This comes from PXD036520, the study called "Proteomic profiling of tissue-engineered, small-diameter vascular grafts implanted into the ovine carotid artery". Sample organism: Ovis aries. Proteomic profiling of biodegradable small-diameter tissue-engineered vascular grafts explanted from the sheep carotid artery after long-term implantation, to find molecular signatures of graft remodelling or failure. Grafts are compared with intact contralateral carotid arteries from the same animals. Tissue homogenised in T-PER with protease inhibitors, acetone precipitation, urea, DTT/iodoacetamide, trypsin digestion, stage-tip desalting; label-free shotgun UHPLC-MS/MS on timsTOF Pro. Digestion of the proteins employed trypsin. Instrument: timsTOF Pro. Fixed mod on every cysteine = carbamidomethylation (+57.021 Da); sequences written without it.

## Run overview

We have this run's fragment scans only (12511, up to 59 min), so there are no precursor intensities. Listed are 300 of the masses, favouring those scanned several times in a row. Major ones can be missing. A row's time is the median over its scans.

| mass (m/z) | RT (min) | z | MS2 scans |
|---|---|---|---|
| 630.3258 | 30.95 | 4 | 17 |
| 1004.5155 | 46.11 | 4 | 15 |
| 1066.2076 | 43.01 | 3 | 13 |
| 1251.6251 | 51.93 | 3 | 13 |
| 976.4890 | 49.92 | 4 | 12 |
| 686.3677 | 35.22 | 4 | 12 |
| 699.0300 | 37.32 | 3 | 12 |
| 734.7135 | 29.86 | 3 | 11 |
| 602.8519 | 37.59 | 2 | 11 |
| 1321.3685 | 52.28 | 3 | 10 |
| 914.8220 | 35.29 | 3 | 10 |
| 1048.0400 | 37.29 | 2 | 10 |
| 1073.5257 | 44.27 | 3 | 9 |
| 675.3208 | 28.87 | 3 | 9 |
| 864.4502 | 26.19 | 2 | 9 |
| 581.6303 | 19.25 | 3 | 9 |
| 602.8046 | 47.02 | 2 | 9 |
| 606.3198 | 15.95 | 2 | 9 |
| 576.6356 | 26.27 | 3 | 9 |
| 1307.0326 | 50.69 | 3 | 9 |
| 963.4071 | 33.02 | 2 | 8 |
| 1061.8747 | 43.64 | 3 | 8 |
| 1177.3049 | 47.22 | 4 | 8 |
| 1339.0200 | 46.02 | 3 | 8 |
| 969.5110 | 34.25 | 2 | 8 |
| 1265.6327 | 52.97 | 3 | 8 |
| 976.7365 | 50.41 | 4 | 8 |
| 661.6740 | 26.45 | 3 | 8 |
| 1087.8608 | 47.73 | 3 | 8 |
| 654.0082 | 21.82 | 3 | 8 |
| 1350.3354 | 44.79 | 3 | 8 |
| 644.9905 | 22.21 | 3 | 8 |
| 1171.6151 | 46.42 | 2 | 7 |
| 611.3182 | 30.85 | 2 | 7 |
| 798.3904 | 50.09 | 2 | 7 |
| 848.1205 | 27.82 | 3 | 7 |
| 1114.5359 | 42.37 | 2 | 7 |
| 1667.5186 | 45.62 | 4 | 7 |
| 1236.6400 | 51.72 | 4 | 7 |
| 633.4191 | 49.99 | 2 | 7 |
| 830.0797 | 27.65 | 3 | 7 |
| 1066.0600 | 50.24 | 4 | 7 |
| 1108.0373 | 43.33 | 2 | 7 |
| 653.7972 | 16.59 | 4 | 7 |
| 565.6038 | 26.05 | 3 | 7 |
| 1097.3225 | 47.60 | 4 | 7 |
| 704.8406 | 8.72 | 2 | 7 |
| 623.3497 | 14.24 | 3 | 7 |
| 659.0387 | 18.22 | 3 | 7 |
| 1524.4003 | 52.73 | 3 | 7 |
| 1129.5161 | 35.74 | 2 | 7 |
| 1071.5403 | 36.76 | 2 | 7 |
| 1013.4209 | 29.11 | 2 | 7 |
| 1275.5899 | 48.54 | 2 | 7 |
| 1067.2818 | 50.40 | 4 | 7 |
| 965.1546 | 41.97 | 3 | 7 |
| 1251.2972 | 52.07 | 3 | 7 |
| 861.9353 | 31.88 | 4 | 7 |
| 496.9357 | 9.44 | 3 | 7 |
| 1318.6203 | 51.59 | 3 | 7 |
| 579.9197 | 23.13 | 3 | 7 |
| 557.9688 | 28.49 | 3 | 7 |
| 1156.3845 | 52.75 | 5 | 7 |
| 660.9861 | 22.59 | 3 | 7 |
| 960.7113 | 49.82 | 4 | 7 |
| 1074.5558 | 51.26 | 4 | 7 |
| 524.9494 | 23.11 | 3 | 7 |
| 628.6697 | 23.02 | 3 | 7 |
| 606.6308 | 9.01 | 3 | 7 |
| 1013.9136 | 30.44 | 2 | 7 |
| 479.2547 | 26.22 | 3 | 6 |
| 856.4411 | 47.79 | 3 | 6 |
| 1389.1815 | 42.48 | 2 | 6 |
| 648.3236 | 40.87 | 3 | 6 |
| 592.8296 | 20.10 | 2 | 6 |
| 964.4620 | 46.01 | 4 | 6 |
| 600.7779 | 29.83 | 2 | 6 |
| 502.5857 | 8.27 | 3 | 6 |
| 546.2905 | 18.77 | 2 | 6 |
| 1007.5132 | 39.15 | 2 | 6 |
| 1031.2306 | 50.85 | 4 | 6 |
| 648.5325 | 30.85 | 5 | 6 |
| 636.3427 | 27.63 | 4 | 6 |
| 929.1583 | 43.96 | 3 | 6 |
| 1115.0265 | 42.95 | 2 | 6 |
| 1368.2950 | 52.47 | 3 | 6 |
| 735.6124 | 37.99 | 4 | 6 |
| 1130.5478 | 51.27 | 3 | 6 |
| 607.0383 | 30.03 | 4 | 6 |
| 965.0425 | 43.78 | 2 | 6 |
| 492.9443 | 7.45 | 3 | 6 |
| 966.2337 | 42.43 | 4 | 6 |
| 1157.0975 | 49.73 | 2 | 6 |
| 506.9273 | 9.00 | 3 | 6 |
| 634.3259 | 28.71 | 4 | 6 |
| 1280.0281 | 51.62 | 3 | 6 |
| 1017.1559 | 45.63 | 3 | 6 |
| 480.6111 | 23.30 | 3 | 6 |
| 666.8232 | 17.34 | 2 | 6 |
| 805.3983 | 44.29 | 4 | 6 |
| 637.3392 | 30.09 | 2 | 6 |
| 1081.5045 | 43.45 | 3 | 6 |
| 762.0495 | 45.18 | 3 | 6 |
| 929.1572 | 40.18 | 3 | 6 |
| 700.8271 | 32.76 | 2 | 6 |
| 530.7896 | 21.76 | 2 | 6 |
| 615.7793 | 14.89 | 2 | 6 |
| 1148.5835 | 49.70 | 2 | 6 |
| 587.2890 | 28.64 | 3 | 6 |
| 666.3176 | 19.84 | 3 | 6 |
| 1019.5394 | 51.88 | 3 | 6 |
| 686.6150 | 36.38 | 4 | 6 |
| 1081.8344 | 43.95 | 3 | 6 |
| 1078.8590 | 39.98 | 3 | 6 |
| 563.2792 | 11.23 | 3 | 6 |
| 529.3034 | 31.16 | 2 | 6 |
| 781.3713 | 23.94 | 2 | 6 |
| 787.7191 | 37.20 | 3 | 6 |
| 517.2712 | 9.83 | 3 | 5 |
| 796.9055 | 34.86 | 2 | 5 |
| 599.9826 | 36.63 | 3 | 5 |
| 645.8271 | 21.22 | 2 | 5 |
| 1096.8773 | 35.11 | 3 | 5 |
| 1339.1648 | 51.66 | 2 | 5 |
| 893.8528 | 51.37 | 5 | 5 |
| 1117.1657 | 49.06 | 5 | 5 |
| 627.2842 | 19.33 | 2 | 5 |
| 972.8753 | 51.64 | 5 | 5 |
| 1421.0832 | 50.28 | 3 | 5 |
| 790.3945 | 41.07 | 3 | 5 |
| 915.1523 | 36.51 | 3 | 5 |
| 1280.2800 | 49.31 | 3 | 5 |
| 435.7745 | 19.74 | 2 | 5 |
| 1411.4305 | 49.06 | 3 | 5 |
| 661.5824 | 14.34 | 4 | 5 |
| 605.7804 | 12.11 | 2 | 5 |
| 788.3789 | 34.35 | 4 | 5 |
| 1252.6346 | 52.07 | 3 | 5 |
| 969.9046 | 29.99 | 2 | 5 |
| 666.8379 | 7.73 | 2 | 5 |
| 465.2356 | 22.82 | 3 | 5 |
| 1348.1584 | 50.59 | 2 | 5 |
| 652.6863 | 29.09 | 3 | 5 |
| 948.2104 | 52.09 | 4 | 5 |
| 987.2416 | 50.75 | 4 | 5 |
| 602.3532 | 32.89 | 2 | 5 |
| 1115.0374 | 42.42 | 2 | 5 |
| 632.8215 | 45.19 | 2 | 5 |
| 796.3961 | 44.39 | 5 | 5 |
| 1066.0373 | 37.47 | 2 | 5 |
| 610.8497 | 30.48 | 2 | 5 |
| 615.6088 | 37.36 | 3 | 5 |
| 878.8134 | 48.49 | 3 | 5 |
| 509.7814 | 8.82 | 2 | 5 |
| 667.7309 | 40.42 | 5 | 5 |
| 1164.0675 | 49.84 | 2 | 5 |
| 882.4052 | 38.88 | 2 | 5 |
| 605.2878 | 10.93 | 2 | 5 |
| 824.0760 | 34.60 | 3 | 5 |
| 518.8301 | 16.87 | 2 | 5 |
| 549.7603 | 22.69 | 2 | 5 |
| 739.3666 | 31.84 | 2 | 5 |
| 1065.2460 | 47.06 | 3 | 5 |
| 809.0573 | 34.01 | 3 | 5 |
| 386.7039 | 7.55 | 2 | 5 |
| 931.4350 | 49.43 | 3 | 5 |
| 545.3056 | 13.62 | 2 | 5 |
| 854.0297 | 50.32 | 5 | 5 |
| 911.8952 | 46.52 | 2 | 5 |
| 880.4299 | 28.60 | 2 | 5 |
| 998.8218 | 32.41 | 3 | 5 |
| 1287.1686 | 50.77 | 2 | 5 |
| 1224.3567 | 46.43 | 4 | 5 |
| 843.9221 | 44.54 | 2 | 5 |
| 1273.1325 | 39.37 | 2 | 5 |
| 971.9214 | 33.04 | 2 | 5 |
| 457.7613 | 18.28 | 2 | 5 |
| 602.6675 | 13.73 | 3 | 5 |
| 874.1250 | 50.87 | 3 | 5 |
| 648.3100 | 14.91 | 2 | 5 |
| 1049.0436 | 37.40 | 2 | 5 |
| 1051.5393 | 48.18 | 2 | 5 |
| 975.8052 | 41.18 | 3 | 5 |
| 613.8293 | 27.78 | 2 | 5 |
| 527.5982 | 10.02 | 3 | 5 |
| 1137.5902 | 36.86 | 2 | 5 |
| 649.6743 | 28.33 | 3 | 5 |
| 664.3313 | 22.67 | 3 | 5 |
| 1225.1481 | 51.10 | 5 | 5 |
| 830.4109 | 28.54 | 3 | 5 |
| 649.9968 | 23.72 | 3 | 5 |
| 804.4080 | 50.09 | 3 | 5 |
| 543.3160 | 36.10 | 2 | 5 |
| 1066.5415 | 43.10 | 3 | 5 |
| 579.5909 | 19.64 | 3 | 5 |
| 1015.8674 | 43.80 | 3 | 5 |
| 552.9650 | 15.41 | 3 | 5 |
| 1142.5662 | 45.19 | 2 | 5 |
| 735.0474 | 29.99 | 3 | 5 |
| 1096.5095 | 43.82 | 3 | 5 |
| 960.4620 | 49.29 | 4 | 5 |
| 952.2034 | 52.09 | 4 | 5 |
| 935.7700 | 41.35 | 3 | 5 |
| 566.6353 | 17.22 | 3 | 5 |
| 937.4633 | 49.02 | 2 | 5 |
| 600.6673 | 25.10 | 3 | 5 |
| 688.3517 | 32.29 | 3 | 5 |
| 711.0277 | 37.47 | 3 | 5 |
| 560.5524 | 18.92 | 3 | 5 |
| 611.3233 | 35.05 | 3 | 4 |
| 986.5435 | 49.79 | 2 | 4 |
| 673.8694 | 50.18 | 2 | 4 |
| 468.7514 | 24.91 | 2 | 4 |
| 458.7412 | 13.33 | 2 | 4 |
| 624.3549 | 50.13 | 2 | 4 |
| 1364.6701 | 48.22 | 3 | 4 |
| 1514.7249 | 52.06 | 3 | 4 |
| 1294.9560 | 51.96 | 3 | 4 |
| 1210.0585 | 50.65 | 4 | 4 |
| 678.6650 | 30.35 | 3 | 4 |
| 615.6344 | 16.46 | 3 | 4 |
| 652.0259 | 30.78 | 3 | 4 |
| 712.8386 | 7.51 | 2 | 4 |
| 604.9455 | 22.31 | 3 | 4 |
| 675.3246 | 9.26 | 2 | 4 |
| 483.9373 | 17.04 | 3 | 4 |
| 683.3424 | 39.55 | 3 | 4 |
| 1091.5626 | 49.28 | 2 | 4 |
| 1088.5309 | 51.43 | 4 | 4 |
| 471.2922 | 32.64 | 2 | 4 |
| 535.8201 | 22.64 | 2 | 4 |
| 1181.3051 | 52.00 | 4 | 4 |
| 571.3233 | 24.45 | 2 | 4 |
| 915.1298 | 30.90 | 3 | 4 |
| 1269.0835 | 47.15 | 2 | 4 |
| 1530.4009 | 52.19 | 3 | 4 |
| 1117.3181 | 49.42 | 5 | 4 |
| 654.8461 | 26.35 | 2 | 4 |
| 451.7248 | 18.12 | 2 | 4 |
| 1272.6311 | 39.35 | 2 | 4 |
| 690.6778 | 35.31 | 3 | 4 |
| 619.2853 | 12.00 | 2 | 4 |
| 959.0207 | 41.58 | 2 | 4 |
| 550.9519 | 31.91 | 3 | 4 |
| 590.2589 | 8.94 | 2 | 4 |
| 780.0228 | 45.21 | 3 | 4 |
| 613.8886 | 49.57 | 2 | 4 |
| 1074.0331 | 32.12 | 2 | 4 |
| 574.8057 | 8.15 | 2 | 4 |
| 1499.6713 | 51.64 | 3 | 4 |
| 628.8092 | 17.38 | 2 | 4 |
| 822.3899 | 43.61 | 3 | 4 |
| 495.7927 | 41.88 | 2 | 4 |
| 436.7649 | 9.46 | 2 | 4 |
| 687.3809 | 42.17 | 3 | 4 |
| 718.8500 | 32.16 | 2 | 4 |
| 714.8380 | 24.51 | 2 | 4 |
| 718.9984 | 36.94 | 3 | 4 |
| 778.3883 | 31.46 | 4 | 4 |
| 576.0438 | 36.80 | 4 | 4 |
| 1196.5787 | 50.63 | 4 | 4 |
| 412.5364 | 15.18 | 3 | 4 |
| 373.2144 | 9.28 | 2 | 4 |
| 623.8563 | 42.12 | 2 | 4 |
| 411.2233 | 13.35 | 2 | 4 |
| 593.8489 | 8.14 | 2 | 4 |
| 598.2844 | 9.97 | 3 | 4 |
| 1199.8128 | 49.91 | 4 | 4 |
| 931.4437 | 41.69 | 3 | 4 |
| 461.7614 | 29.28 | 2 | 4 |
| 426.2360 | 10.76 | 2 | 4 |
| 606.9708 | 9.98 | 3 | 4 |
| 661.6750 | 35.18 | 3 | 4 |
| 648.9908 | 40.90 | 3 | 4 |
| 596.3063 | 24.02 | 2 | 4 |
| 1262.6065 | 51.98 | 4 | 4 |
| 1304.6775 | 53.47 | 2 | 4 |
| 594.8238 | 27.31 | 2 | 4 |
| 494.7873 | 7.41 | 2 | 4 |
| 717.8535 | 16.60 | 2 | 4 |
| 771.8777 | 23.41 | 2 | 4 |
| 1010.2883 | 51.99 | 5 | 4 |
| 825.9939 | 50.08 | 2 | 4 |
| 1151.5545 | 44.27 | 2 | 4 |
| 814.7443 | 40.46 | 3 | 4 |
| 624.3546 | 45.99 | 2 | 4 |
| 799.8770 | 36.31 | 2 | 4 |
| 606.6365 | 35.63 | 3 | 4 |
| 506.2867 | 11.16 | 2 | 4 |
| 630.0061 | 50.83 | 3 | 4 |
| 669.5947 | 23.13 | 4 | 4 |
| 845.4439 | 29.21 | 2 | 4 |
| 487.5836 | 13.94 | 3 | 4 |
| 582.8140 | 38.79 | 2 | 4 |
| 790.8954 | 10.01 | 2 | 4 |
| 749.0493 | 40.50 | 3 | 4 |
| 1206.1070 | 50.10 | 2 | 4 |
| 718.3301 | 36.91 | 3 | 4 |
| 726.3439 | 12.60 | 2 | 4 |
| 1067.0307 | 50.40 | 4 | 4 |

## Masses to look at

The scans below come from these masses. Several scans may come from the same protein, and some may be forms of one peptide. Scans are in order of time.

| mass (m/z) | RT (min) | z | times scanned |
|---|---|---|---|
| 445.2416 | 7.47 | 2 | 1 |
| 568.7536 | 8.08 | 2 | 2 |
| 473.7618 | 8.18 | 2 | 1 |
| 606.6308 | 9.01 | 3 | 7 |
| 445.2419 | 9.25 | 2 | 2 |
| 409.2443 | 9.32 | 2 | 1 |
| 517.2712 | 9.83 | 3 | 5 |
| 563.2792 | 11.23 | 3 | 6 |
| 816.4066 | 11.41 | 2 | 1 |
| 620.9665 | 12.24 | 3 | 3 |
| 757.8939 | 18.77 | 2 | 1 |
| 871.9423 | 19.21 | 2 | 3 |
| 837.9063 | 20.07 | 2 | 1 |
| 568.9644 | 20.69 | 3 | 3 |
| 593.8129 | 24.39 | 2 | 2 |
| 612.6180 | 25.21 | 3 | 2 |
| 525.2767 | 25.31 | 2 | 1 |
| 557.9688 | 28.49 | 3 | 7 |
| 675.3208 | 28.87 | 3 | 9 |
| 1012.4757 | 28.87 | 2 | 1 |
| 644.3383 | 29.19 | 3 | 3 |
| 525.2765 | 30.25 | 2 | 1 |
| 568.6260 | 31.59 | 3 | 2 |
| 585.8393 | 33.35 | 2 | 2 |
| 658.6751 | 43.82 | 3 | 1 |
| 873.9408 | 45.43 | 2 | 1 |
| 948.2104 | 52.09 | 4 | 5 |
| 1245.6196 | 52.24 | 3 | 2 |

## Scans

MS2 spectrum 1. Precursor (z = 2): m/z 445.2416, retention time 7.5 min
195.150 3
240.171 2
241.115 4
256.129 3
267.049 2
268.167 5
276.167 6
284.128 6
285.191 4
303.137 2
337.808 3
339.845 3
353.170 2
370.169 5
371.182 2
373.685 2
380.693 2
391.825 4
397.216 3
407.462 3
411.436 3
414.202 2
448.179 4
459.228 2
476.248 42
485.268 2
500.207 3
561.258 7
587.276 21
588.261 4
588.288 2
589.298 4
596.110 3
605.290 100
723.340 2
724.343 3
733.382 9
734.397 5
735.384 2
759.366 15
Peptide: (carb)-LKEAETR (tentative) / LK(carb)EAETR (speculative)
The fragments leave the site open.
Source protein: Tropomyosin alpha-4 chain (JEQ12_009056, A0A6P3E0T4)
What each peak is for the leading candidate: 605.290 (y5+); 476.248 (y4+); 587.276 (y5-H2O+); 733.382 (y6+); 276.167 (y2+); 268.167 (b2-NH3+); 588.261 (y5-NH3+); 285.191 (b2+); 397.216 (b3-NH3+); 459.228 (y4-NH3+); 485.268 (b4+)

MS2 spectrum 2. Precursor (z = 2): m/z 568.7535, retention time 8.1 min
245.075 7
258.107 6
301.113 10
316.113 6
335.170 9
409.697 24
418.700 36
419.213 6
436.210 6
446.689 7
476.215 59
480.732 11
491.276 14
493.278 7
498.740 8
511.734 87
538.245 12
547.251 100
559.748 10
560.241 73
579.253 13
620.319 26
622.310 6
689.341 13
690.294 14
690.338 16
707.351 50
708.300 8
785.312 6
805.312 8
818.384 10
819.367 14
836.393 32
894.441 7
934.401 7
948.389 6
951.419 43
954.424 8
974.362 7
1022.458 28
Peptide: (carb)-AADESERGMK (good)
Source protein: Tropomyosin alpha-4 chain (JEQ12_009056, A0A6P3E0T4)
What each peak is: 511.734 (y9++); 560.241 (precursor-NH3++); 476.215 (y8++); 707.351 (y6+); 951.419 (y8+); 418.700 (y7++); 836.393 (y7+); 1022.458 (y9+); 620.319 (y5+); 409.697 (y7-H2O++); 491.276 (y4+); 819.367 (y7-NH3+); 689.341 (y6-H2O+); 559.748 (precursor-H2O++); 301.113 (b3+); 818.384 (y7-H2O+); 245.075 (int(DE)); 934.401 (y8-NH3+); 785.312 (b7-NH3+); 316.113 (int(ADE))

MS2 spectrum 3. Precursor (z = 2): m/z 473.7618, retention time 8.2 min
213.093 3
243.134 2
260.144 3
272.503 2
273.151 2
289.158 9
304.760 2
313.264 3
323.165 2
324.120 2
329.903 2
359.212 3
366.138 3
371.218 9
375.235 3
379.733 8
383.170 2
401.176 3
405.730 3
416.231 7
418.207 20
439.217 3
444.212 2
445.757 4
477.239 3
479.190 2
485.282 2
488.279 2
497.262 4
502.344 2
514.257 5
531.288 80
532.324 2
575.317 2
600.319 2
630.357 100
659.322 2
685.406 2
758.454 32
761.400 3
Peptide: GMKVIENR (firm)
Source protein: Tropomyosin alpha-4 chain (JEQ12_009056, A0A6P3E0T4)
What each peak is: 630.357 (y5+); 531.288 (y4+); 758.454 (y6+); 418.207 (y3+); 289.158 (y2+); 371.218 (y6-NH3++); 379.733 (y6++); 416.231 (b4+); 514.257 (y4-NH3+); 260.144 (int(MK)); 359.212 (int(MKV)); 401.176 (y3-NH3+); 243.134 (int(IE))

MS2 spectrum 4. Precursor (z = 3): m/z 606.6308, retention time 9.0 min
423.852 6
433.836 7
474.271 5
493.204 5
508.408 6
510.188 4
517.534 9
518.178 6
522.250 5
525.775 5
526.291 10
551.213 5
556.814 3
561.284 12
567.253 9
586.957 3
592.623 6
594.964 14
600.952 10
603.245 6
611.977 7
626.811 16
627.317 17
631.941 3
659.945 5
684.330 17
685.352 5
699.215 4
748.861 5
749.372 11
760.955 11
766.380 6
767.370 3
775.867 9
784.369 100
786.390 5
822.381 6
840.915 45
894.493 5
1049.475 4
Peptide: HIAEDSDRKYEEVAR (firm)
Source protein: Tropomyosin alpha-4 chain (JEQ12_009056, A0A6P3E0T4)
What each peak is: 784.369 (y13++); 840.915 (y14++); 627.317 (y10++ iso1); 684.330 (y11++); 626.811 (y10++); 600.952 (precursor-NH3+++); 775.867 (y13-NH3++); 822.381 (b14++); 766.380 (y6+); 474.271 (y4+); 748.861 (y12++)

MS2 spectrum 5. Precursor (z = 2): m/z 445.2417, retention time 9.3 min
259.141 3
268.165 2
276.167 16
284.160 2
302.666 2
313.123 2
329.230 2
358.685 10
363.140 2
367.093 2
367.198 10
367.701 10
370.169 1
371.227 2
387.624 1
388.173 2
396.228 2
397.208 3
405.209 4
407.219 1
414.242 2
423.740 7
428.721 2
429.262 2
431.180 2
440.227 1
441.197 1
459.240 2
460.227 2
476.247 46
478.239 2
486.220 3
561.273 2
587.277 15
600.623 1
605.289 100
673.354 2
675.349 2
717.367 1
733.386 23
Peptide: (carb)-LKEAETR (good)
Source protein: Tropomyosin alpha-4 chain (JEQ12_009056, A0A6P3E0T4)
What each peak is: 605.289 (y5+); 476.247 (y4+); 733.386 (y6+); 276.167 (y2+); 587.277 (y5-H2O+); 358.685 (y6-NH3++); 367.198 (y6++); 405.209 (y3+); 259.141 (y2-NH3+); 397.208 (b3-NH3+); 268.165 (b2-NH3+); 431.180 (int(EAET)); 396.228 (b3-H2O+)

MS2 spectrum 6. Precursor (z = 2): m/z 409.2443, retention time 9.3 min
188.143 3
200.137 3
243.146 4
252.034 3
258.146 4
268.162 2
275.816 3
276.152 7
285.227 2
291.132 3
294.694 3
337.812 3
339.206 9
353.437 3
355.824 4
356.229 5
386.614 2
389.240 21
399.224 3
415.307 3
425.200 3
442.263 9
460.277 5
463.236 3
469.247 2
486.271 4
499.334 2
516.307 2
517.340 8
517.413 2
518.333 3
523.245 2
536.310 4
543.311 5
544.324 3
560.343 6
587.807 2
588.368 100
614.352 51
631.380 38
Peptide: SVAK(carb)LEK (fair) / (carb)-SVAKLEK (speculative)
The fragments leave the site open.
Source protein: Tropomyosin alpha-4 chain (JEQ12_009056, A0A6P3E0T4)
What each peak is for the leading candidate: 614.352 (y5-NH3+); 631.380 (y5+); 389.240 (y3+); 276.152 (y2+); 560.343 (y4+); 543.311 (y4-NH3+); 356.229 (int(AK(carb)L)); 258.146 (b3+)

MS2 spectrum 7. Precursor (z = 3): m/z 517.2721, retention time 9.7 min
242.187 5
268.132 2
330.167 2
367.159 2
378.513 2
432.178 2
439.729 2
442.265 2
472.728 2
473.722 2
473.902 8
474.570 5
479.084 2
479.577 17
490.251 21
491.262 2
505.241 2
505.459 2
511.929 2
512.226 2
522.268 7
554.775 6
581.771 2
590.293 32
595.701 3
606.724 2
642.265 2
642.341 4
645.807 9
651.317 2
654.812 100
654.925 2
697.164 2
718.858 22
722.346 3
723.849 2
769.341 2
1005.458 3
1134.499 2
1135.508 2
Peptide: LKEAETRAEFAER (firm)
Source protein: Tropomyosin alpha-4 chain (JEQ12_009056, A0A6P3E0T4)
What each peak is: 654.812 (y11++); 590.293 (y10++); 718.858 (y12++); 490.251 (y8++); 479.577 (y12+++); 645.807 (y11-H2O++); 522.268 (y4+); 554.775 (y9++); 242.187 (b2+); 722.346 (y6+); 505.241 (y4-NH3+); 651.317 (y5+); 442.265 (b4+); 439.729 (y7++); 581.771 (y10-NH3++)

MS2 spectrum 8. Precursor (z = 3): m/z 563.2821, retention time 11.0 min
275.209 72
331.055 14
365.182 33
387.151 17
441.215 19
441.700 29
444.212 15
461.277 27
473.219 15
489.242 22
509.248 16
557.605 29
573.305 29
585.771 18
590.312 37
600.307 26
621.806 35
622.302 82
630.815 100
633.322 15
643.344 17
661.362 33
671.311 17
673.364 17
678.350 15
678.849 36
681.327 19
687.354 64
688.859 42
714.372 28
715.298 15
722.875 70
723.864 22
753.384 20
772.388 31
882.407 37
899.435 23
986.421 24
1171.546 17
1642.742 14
Peptide: ENAIDRAEQAEADKK (tentative) / ENALDRAEQAEADKK (tentative)
I/L variants: identical fragment masses.
Source protein: Tropomyosin alpha-4 chain (JEQ12_009056, A0A6P3E0T4)
What each peak is for the leading candidate: 630.815 (y11++); 622.302 (y11-NH3++); 275.209 (y2+); 722.875 (y13++); 687.354 (y12++); 590.312 (y5+); 882.407 (b8-NH3+); 678.849 (y12-NH3++); 621.806 (y11-H2O++); 661.362 (y6+); 772.388 (y7-NH3+); 573.305 (y10++); 441.700 (b8-NH3++); 557.605 (precursor-NH3+++); 714.372 (y13-NH3++); 461.277 (y4+); 899.435 (b8+); 441.215 (b8-H2O++); 681.327 (b6-H2O+); 387.151 (int(AEAD)); 643.344 (y6-H2O+); 444.212 (int(EADK)); 678.350 (y12-H2O++)

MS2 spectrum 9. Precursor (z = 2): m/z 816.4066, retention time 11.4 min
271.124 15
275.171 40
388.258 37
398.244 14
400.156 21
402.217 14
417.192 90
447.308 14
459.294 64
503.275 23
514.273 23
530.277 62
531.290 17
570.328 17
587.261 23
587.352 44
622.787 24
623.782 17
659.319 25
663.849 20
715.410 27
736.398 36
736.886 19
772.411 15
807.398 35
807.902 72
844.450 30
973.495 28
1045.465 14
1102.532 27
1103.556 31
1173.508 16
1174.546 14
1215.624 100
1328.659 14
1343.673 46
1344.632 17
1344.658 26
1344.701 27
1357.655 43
Peptide: CKQLEEEQQALQK (firm)
Source protein: Tropomyosin alpha-4 chain (JEQ12_009056, A0A6P3E0T4)
What each peak is: 1215.624 (y10+); 417.192 (b3+); 807.902 (precursor-NH3++); 459.294 (y4+); 530.277 (b4+); 1343.673 (y11+); 587.352 (y5+); 1357.655 (b11+); 275.171 (y2+); 388.258 (y3+); 736.398 (y12++); 807.398 (precursor-H2O++); 844.450 (y7+); 973.495 (y8+); 1102.532 (y9+); 715.410 (y6+); 659.319 (b5+); 622.787 (b10++); 587.261 (b9++); 570.328 (y5-NH3+); 1173.508 (b9+); 271.124 (b2-H2O+); 1045.465 (b8+)

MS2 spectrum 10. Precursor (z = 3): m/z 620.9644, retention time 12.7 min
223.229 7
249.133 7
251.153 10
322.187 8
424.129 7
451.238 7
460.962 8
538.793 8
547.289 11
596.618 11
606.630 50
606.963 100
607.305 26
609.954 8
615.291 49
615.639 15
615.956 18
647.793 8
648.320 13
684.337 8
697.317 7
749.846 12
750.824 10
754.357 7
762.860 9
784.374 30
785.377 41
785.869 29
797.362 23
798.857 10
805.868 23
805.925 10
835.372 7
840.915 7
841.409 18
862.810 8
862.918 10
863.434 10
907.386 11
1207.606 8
Peptide: HIAEDSDRK(carb)YEEVAR (speculative)
Source protein: Tropomyosin alpha-4 chain (JEQ12_009056, A0A6P3E0T4), if the peptide is right
What each peak is: 615.291 (precursor-NH3+++); 797.362 (y13-NH3++); 805.868 (y13++); 648.320 (y10++); 749.846 (b12-H2O++); 547.289 (y8++); 907.386 (b8-NH3+); 251.153 (b2+); 322.187 (b3+); 835.372 (b14-NH3++); 451.238 (b4+); 697.317 (y11-NH3++)

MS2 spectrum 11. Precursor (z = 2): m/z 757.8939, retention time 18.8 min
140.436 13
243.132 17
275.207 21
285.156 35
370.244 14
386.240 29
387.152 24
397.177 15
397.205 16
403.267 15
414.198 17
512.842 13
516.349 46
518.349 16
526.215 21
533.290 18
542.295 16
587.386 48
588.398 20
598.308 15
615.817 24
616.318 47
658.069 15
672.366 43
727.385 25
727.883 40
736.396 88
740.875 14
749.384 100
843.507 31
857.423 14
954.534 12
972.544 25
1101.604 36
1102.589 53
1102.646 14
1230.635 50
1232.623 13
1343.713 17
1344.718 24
Peptide: (carb)-QLEEEQQALQKK (fair)
Source protein: Tropomyosin alpha-4 chain (JEQ12_009056, A0A6P3E0T4), if the peptide is right
What each peak is: 749.384 (precursor-NH3++); 1230.635 (y10+); 587.386 (y5+); 516.349 (y4+); 672.366 (y11++); 1101.604 (y9+); 285.156 (b2+); 843.507 (y7+); 386.240 (y3-NH3+); 972.544 (y8+); 387.152 (int(EEQ)); 615.817 (y10++); 1344.718 (y11+ iso1); 526.215 (b4-NH3+); 275.207 (y2+); 1343.713 (y11+); 243.132 (int(LE)); 414.198 (b3+); 542.295 (y9-H2O++); 403.267 (y3+); 397.177 (b3-NH3+); 370.244 (int(LQK)); 954.534 (y8-H2O+)

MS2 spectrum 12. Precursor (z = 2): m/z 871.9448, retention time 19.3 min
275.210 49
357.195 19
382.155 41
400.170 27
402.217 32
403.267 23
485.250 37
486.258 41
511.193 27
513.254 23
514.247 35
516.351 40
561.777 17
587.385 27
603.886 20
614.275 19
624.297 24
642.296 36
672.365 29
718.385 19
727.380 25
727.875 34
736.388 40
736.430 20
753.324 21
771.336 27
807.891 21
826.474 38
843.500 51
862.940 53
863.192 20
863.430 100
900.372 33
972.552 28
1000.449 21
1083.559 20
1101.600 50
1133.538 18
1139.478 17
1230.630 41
Peptide: CKQ(-nh3)LEEEQQALQKK (fair)
Source protein: Tropomyosin alpha-4 chain (JEQ12_009056, A0A6P3E0T4), if the peptide is right
What each peak is: 863.430 (precursor-NH3++); 862.940 (precursor-H2O++); 843.500 (y7+); 1101.600 (y9+); 275.210 (y2+); 382.155 (b3-H2O+); 1230.630 (y10+); 516.351 (y4+); 826.474 (y7-NH3+); 642.296 (b5+); 727.875 (y12++); 900.372 (b7+); 672.365 (y11++); 972.552 (y8+); 771.336 (b6+); 400.170 (b3+); 587.385 (y5+); 403.267 (y3+); 513.254 (b4+); 753.324 (b6-H2O+); 1083.559 (y9-H2O+); 614.275 (b10++); 1139.478 (b9-NH3+)

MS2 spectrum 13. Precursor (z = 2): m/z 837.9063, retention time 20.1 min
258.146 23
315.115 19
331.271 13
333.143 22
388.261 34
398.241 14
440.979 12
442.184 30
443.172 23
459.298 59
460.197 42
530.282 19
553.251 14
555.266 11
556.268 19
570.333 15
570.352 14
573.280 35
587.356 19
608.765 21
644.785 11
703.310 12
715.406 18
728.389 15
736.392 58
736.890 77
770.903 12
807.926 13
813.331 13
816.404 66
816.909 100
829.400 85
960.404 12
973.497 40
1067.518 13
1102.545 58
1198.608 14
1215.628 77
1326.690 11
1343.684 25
Against scan 9, this peptide measures about 43.00 Da heavier. Recurring here: scan 9's y4+, y5+, y6+, y8+, y9+, y10+, y11+ and y12++. Moved by the same mass, divided by the ion's charge: that scan's b3+ to 460.197, b4+ to 573.280, b9++ to 608.765.
Peptide: (carb)-CKQLEEEQQALQK (fair) / CK(carb)QLEEEQQALQK (speculative)
The fragments leave the site open.
Source protein: Tropomyosin alpha-4 chain (JEQ12_009056, A0A6P3E0T4)
What each peak is for the leading candidate: 829.400 (precursor-NH3++); 736.890 (y12++ iso1); 1215.628 (y10+); 459.298 (y4+); 736.392 (y12++); 1102.545 (y9+); 460.197 (b3+); 973.497 (y8+); 573.280 (b4+); 388.261 (y3+); 442.184 (b3-H2O+); 1343.684 (y11+); 258.146 (y2-NH3+); 443.172 (b3-NH3+); 608.765 (b9++); 315.115 (b2-NH3+); 587.356 (y5+); 715.406 (y6+); 570.333 (y5-NH3+); 1198.608 (y10-NH3+); 960.404 (b7+); 555.266 (b4-H2O+)

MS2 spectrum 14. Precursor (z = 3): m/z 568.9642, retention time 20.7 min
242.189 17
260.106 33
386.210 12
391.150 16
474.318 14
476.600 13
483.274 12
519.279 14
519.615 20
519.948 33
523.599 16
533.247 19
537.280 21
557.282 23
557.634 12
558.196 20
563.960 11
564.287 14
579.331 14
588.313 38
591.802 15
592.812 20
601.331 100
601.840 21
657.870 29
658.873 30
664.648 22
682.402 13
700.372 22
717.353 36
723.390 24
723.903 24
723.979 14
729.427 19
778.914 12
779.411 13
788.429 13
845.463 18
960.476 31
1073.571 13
Peptide: MQMLKLDKENALDR (tentative) / MQMLKLDKENAIDR (tentative)
I/L variants: identical fragment masses.
Source protein: Tropomyosin alpha-4 chain (JEQ12_009056, A0A6P3E0T4)
What each peak is for the leading candidate: 601.331 (y10++); 588.313 (y5+); 717.353 (y6+); 260.106 (b2+); 960.476 (y8+); 657.870 (y11++); 723.390 (y12++); 537.280 (y9++); 592.812 (y10-NH3++); 845.463 (y7+); 391.150 (b3+); 779.411 (y13-NH3++ iso1); 1073.571 (y9+); 386.210 (y3-NH3+); 778.914 (y13-NH3++)

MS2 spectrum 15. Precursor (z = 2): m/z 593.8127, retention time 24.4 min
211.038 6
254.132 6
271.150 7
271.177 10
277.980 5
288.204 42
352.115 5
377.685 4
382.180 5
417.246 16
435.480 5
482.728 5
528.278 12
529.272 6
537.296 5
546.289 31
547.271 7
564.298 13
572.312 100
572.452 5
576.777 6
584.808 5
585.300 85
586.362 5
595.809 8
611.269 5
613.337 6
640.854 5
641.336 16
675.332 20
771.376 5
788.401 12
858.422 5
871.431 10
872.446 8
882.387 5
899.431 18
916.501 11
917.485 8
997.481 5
Peptide: (carb)-ARQLEEELR (good)
Source protein: Tropomyosin alpha-4 chain (JEQ12_009056, A0A6P3E0T4)
What each peak is: 585.300 (precursor-NH3++); 288.204 (y2+); 546.289 (y4+); 675.332 (y5+); 899.431 (b7+); 641.336 (b5+); 417.246 (y3+); 528.278 (y4-H2O+); 871.431 (a7+); 271.177 (y2-NH3+); 271.150 (b2+); 584.808 (precursor-H2O++); 882.387 (b7-NH3+); 382.180 (b3-NH3+)

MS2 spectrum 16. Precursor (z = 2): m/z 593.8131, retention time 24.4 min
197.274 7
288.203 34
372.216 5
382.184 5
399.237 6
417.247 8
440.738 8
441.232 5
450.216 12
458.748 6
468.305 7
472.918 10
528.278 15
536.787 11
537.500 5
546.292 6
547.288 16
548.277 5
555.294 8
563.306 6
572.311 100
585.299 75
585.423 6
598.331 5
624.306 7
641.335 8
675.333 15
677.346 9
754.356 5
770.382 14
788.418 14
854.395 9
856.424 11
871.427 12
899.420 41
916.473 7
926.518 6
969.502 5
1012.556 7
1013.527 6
The same precursor as scan 15 and at about the same time. Shared peaks include scan 15's b5+, b7+, y2+, y3+, y4+ and y5+.
Peptide: (carb)-ARQLEEELR (fair)
Source protein: Tropomyosin alpha-4 chain (JEQ12_009056, A0A6P3E0T4), if the peptide is right
What each peak is: 585.299 (precursor-NH3++); 899.420 (b7+); 288.203 (y2+); 675.333 (y5+); 528.278 (y4-H2O+); 770.382 (b6+); 788.418 (y6+); 450.216 (b7++); 871.427 (a7+); 536.787 (y8++); 641.335 (b5+); 417.247 (y3+); 916.473 (y7+); 624.306 (b5-NH3+); 546.292 (y4+); 399.237 (y3-H2O+); 458.748 (y7++); 382.184 (b3-NH3+)

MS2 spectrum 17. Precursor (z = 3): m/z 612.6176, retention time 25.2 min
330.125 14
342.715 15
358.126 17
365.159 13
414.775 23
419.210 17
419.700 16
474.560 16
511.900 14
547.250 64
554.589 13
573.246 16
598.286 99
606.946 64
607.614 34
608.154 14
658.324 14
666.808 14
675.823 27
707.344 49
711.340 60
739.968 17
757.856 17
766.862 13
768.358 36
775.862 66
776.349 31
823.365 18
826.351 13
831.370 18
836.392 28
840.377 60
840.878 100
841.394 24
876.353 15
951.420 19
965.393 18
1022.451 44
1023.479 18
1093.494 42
Compared with scan 2, this peptide measures about 699.34 Da heavier. Recurring here: scan 2's y6+, y7+, y8+ and y9+.
Peptide: (carb)-LEEAEKAADESERGMK (good)
Source protein: Tropomyosin alpha-4 chain (JEQ12_009056, A0A6P3E0T4)
What each peak is: 840.878 (y15++ iso1); 775.862 (y14++); 547.250 (y10++); 606.946 (precursor-NH3+++); 840.377 (y15++); 711.340 (y13++); 707.344 (y6+); 1022.451 (y9+); 1093.494 (y10+); 836.392 (y7+); 675.823 (y12++); 951.420 (y8+); 831.370 (y15-H2O++); 474.560 (y13+++); 666.808 (y12-H2O++); 766.862 (y14-H2O++)

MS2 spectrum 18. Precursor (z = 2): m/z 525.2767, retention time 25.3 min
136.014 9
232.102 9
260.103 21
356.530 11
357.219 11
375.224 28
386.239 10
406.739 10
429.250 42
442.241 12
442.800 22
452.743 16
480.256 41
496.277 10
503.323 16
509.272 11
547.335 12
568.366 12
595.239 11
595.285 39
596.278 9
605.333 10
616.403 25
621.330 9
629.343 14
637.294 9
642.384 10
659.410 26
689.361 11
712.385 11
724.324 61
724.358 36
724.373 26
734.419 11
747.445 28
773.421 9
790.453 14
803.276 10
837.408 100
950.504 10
Peptide: MQMLK(carb)LDK (speculative) / (carb)-MQMLKLDK (speculative)
The fragments leave the site open.
Source protein: Tropomyosin alpha-4 chain (JEQ12_009056, A0A6P3E0T4), if the peptide is right
What each peak is for the leading candidate: 375.224 (y3+); 659.410 (y5+); 260.103 (b2+); 790.453 (y6+); 357.219 (y3-H2O+); 642.384 (y5-NH3+); 773.421 (y6-NH3+)

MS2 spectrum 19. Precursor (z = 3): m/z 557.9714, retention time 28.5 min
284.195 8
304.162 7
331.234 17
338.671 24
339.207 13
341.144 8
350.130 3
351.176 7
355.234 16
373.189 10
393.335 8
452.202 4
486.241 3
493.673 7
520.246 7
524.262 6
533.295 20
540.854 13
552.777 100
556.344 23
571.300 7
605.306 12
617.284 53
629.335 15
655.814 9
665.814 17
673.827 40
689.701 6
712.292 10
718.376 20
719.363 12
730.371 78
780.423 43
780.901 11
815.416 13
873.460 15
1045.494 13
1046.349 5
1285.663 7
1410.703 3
Peptide: LVILEGELERSEER (good) / LVIIEGDLERTEER (speculative)
More than one peptide fits the precursor and some of the fragments.
Source protein: Tropomyosin alpha-4 chain (JEQ12_009056, A0A6P3E0T4)
What each peak is for the leading candidate: 552.777 (y9++); 730.371 (y12++); 617.284 (y10++); 673.827 (y11++); 338.671 (y5++); 304.162 (y2+); 520.246 (y4+); 524.262 (y8++)

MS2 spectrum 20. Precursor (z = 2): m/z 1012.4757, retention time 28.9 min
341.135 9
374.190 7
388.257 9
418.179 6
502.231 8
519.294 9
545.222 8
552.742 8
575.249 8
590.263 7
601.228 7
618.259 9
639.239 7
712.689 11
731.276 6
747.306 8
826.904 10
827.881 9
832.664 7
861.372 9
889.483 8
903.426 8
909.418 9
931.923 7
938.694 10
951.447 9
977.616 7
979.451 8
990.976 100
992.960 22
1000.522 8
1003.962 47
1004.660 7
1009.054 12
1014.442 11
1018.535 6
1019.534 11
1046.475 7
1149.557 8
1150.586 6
Peptide: (carb)-AMKDEEKMELQEMQLK (speculative) / (carb)-AMKDEEKMEIQEMQLK (speculative) / AMK(carb)DEEKMELQEMQLK (speculative)
Source protein: Tropomyosin alpha-4 chain (JEQ12_009056, A0A6P3E0T4)
What each peak is for the leading candidate: 1003.962 (precursor-NH3++); 519.294 (y4+); 618.259 (b5+); 388.257 (y3+); 747.306 (b6+); 1149.557 (y9+); 889.483 (y7+); 1000.522 (y8-H2O+); 374.190 (b3+); 601.228 (b5-NH3+); 590.263 (a5+); 1018.535 (y8+)

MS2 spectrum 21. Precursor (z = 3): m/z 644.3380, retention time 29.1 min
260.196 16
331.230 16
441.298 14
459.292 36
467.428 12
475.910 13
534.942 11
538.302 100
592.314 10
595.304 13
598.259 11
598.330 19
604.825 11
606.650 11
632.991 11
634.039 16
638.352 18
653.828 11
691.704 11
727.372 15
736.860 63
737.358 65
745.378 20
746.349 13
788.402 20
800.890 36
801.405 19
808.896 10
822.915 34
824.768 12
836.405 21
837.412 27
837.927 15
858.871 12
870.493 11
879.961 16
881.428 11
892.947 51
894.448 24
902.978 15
Peptide: ARQLEEELRTMDQALK (firm)
Source protein: Tropomyosin alpha-4 chain (JEQ12_009056, A0A6P3E0T4)
What each peak is: 538.302 (y9++); 737.358 (b12++ iso1); 736.860 (b12++); 892.947 (b15++); 800.890 (b13++); 459.292 (y4+); 836.405 (b14++); 788.402 (y13++); 598.330 (b5+); 260.196 (y2+); 331.230 (y3+); 727.372 (b6+); 604.825 (b10-H2O++)

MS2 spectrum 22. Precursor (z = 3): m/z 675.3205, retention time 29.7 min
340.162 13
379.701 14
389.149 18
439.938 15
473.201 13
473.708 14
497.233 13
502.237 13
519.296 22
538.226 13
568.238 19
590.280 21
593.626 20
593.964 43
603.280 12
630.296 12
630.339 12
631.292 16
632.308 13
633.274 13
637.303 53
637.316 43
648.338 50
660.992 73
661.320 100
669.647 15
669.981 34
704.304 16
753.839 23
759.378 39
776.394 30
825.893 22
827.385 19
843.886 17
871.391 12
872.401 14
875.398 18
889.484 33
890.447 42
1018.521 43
Peptide: (carb)-AMKDEEKMELQEMQLK (speculative) / (carb)-AMKDEEKMEIQEMQLK (speculative) / AMKDEEK(carb)MELQEMQLK (speculative)
Source protein: Tropomyosin alpha-4 chain (JEQ12_009056, A0A6P3E0T4), if the peptide is right
What each peak is for the leading candidate: 637.303 (y15+++); 648.338 (y5+); 1018.521 (y8+); 593.964 (y14+++ iso1); 759.378 (y6-NH3+); 669.981 (precursor-NH3+++ iso1); 889.484 (y7+); 776.394 (y6+); 519.296 (y4+); 825.893 (y13++); 593.626 (y14+++); 568.238 (b9++); 389.149 (int(QEM)); 875.398 (b7+); 669.647 (precursor-NH3+++); 379.701 (y6-H2O++); 502.237 (int(MELQ)); 630.339 (y5-H2O+)

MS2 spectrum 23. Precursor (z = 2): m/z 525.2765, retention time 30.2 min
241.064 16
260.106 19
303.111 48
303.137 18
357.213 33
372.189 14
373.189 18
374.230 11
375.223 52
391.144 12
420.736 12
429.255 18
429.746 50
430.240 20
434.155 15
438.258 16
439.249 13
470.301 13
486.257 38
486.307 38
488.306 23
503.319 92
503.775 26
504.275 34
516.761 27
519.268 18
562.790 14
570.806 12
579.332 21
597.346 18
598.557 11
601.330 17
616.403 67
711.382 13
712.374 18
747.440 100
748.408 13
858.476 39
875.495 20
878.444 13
Peptide: (carb)-MQMLKLDK (good)
Source protein: Tropomyosin alpha-4 chain (JEQ12_009056, A0A6P3E0T4)
What each peak is: 747.440 (y6+); 503.319 (y4+); 616.403 (y5+); 375.223 (y3+); 429.746 (y7-NH3++); 303.111 (b2+); 858.476 (y7-NH3+); 357.213 (y3-H2O+); 516.761 (precursor-NH3++); 875.495 (y7+); 260.106 (int(QM)); 373.189 (int(QML)); 429.255 (y7-H2O++); 438.258 (y7++); 434.155 (b3+); 470.301 (int(LKLD)); 374.230 (y6++)

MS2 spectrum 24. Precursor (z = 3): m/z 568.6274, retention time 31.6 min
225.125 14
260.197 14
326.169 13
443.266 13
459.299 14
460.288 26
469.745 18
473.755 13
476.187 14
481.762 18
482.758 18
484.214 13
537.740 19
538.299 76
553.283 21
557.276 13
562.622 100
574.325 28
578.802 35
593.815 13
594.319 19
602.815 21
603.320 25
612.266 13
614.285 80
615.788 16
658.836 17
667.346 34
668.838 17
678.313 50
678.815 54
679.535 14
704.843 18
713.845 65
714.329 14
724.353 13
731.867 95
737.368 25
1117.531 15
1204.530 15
Against scan 21, the neutral mass is about 227.13 Da lighter. The peaks in common include scan 21's y2+, y4+ and y9++.
Peptide: QLEEELRTMDQALK (firm)
Source protein: Tropomyosin alpha-4 chain (JEQ12_009056, A0A6P3E0T4)
What each peak is: 562.622 (precursor-H2O+++); 731.867 (y12++); 614.285 (b10-H2O++); 538.299 (y9++); 713.845 (b12-H2O++); 678.815 (b11-NH3++); 678.313 (b11-H2O++); 667.346 (y11++); 574.325 (y5+); 603.320 (y10++ iso1); 602.815 (y10++); 594.319 (y10-NH3++); 481.762 (y8++); 658.836 (y11-NH3++); 476.187 (int(TMDQ)); 260.197 (y2+); 459.299 (y4+); 225.125 (b2-NH3+); 714.329 (b12-NH3++); 557.276 (b9-NH3++); 724.353 (b6-H2O+); 593.815 (y10-H2O++)

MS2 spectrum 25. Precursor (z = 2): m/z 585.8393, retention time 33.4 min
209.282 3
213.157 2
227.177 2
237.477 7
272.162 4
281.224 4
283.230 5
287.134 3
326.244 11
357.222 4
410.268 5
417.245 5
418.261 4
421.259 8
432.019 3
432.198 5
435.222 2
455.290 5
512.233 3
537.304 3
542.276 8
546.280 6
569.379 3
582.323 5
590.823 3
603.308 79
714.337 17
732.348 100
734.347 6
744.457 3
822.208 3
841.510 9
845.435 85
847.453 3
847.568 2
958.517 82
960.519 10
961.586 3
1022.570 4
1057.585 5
Peptide: LVILEGELER (firm)
Source protein: Tropomyosin alpha-4 chain (JEQ12_009056, A0A6P3E0T4)
What each peak is: 732.348 (y6+); 845.435 (y7+); 958.517 (y8+); 603.308 (y5+); 714.337 (y6-H2O+); 326.244 (b3+); 546.280 (y4+); 1057.585 (y9+); 417.245 (y3+); 287.134 (y2-NH3+); 213.157 (b2+); 227.177 (int(IL))

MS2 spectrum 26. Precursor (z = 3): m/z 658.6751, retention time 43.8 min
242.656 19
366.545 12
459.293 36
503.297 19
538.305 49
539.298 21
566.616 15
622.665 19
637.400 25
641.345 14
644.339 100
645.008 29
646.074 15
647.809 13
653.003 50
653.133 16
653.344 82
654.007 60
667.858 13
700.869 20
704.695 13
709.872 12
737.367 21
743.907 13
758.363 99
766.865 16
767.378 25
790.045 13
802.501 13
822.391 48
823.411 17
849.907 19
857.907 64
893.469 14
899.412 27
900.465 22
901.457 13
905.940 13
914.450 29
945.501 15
Peptide: no confident match

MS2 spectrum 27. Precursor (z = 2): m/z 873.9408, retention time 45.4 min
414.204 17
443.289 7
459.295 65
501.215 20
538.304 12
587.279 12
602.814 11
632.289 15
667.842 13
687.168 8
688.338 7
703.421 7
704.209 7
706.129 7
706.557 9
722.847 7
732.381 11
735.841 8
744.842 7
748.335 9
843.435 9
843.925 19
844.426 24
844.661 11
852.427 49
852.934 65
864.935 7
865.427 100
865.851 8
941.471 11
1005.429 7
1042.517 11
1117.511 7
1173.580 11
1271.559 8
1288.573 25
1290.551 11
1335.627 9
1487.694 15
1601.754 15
Against scan 24, this peptide measures about 43.01 Da heavier. Shared peaks include scan 24's y4+, y9++ and y10++.
Peptide: (carb)-QLEEELRTMDQALK (good)
Source protein: Tropomyosin alpha-4 chain (JEQ12_009056, A0A6P3E0T4)
What each peak is: 865.427 (precursor-NH3++); 459.295 (y4+); 1288.573 (b10+); 414.204 (b3+); 1487.694 (b12+); 538.304 (y9++); 587.279 (b9++); 602.814 (y10++); 941.471 (b7+); 1042.517 (b8+); 1173.580 (b9+); 735.841 (b12-NH3++); 1271.559 (b10-NH3+); 722.847 (y12-H2O++); 864.935 (precursor-H2O++); 688.338 (y6-NH3+)

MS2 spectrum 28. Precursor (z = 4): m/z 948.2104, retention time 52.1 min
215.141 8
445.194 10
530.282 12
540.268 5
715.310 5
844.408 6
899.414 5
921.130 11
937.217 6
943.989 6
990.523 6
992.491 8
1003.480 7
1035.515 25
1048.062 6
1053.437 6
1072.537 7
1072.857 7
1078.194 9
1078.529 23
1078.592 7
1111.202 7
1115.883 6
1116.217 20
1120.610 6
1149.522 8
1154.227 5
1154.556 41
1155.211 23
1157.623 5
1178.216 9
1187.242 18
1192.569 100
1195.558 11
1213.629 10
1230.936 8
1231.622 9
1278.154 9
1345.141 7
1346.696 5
Peptide: TIDDLEETLASAKEENVEIHQTLDQTLLELNNL and a calcium ion in place of two protons (+37.947 Da), position not fixed by the fragments (tentative)
Source protein: Tropomyosin alpha-4 chain (JEQ12_009056, A0A6P3E0T4), if the peptide is right
What each peak is: 1192.569 (y31+++); 1078.529 (y28+++ iso1); 1116.217 (y29+++ iso1); 445.194 (b4+); 1078.194 (y28+++); 215.141 (b2+); 1345.141 (y23++); 844.408 (y21+++); 1115.883 (y29+++); 540.268 (b5-H2O+); 899.414 (b8-H2O+); 1154.227 (y30+++)

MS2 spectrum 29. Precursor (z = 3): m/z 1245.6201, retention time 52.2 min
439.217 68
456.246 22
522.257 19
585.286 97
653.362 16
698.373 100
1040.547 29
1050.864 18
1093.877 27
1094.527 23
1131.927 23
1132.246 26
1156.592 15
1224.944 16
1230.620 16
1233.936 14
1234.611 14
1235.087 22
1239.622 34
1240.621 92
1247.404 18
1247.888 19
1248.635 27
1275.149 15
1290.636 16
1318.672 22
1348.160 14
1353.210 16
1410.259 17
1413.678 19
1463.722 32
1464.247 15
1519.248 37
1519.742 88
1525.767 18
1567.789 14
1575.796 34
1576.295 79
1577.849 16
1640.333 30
Peptide: TIDDLEETLASAKEENVEIHQTLDQTLLELN(-nh3)NL (speculative) / TIDDLEETLASAKEENVEIHQTLDQTLLELNN(-nh3)L (speculative)
The fragments leave the site open.
Source protein: Tropomyosin alpha-4 chain (JEQ12_009056, A0A6P3E0T4), if the peptide is right
What each peak is for the leading candidate: 698.373 (y6+); 585.286 (y5+); 1519.742 (b27++ iso1); 1576.295 (b28++ iso1); 439.217 (y4-NH3+); 1519.248 (b27++); 1575.796 (b28++); 1239.622 (precursor-H2O+++); 1640.333 (b29++); 1040.547 (y9+); 456.246 (y4+); 1290.636 (b23++); 1353.210 (y24++); 1348.160 (b24++)

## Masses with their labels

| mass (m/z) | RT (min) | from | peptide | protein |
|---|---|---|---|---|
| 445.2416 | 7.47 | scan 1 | (carb)-LKEAETR (site uncertain) | Tropomyosin alpha-4 chain (A0A6P3E0T4) |
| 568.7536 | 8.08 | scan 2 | (carb)-AADESERGMK | Tropomyosin alpha-4 chain (A0A6P3E0T4) |
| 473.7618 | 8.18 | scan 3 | GMKVIENR | Tropomyosin alpha-4 chain (A0A6P3E0T4) |
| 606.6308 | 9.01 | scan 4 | HIAEDSDRKYEEVAR | Tropomyosin alpha-4 chain (A0A6P3E0T4) |
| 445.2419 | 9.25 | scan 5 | (carb)-LKEAETR | Tropomyosin alpha-4 chain (A0A6P3E0T4) |
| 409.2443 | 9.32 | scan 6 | SVAK(carb)LEK (site uncertain) | Tropomyosin alpha-4 chain (A0A6P3E0T4) |
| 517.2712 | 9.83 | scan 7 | LKEAETRAEFAER | Tropomyosin alpha-4 chain (A0A6P3E0T4) |
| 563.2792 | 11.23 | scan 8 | ENAIDRAEQAEADKK (I or L uncertain) | Tropomyosin alpha-4 chain (A0A6P3E0T4) |
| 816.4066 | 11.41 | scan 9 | CKQLEEEQQALQK | Tropomyosin alpha-4 chain (A0A6P3E0T4) |
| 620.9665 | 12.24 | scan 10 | HIAEDSDRK(carb)YEEVAR (only a guess) | Tropomyosin alpha-4 chain (A0A6P3E0T4), if the peptide is right |
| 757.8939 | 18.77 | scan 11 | (carb)-QLEEEQQALQKK (uncertain) | Tropomyosin alpha-4 chain (A0A6P3E0T4), if the peptide is right |
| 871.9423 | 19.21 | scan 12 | CKQ(-nh3)LEEEQQALQKK (uncertain) | Tropomyosin alpha-4 chain (A0A6P3E0T4), if the peptide is right |
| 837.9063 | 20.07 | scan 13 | (carb)-CKQLEEEQQALQK (site uncertain) | Tropomyosin alpha-4 chain (A0A6P3E0T4) |
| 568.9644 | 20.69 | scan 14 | MQMLKLDKENALDR (I or L uncertain) | Tropomyosin alpha-4 chain (A0A6P3E0T4) |
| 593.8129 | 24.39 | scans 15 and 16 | (carb)-ARQLEEELR | Tropomyosin alpha-4 chain (A0A6P3E0T4) |
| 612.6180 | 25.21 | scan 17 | (carb)-LEEAEKAADESERGMK | Tropomyosin alpha-4 chain (A0A6P3E0T4) |
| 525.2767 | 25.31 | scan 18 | MQMLK(carb)LDK (only a guess) | Tropomyosin alpha-4 chain (A0A6P3E0T4), if the peptide is right |
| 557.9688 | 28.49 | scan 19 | LVILEGELERSEER | Tropomyosin alpha-4 chain (A0A6P3E0T4) |
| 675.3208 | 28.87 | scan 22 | (carb)-AMKDEEKMELQEMQLK (only a guess) | Tropomyosin alpha-4 chain (A0A6P3E0T4), if the peptide is right |
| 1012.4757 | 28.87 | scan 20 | (carb)-AMKDEEKMELQEMQLK (site uncertain) | Tropomyosin alpha-4 chain (A0A6P3E0T4) |
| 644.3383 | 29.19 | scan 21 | ARQLEEELRTMDQALK | Tropomyosin alpha-4 chain (A0A6P3E0T4) |
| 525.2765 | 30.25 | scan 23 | (carb)-MQMLKLDK | Tropomyosin alpha-4 chain (A0A6P3E0T4) |
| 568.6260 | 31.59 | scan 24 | QLEEELRTMDQALK | Tropomyosin alpha-4 chain (A0A6P3E0T4) |
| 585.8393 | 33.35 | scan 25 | LVILEGELER | Tropomyosin alpha-4 chain (A0A6P3E0T4) |
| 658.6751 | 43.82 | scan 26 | unlabelled | - |
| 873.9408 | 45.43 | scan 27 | (carb)-QLEEELRTMDQALK | Tropomyosin alpha-4 chain (A0A6P3E0T4) |
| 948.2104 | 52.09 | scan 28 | TIDDLEETLASAKEENVEIHQTLDQTLLELNNL, carrying a calcium ion in place of two protons (+37.947 Da) at an undetermined site (only a guess) | Tropomyosin alpha-4 chain (A0A6P3E0T4), if the peptide is right |
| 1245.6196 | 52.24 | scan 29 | TIDDLEETLASAKEENVEIHQTLDQTLLELN(-nh3)NL (only a guess) | Tropomyosin alpha-4 chain (A0A6P3E0T4), if the peptide is right |

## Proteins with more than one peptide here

- Scans 1, 2, 3, 4, 5, 6, 7, 8, 9, 13, 14, 15, 17, 19, 20, 21, 23, 24, 25 and 27: 17 peptides of Tropomyosin alpha-4 chain (JEQ12_009056, A0A6P3E0T4). These scans cover residues 8-30, 36-48, 113-149, 153-167, 169-182, 190-205 and 232-251 of its 284 residues. Scans 10, 11, 12, 16, 18, 22, 28 and 29 may belong here too.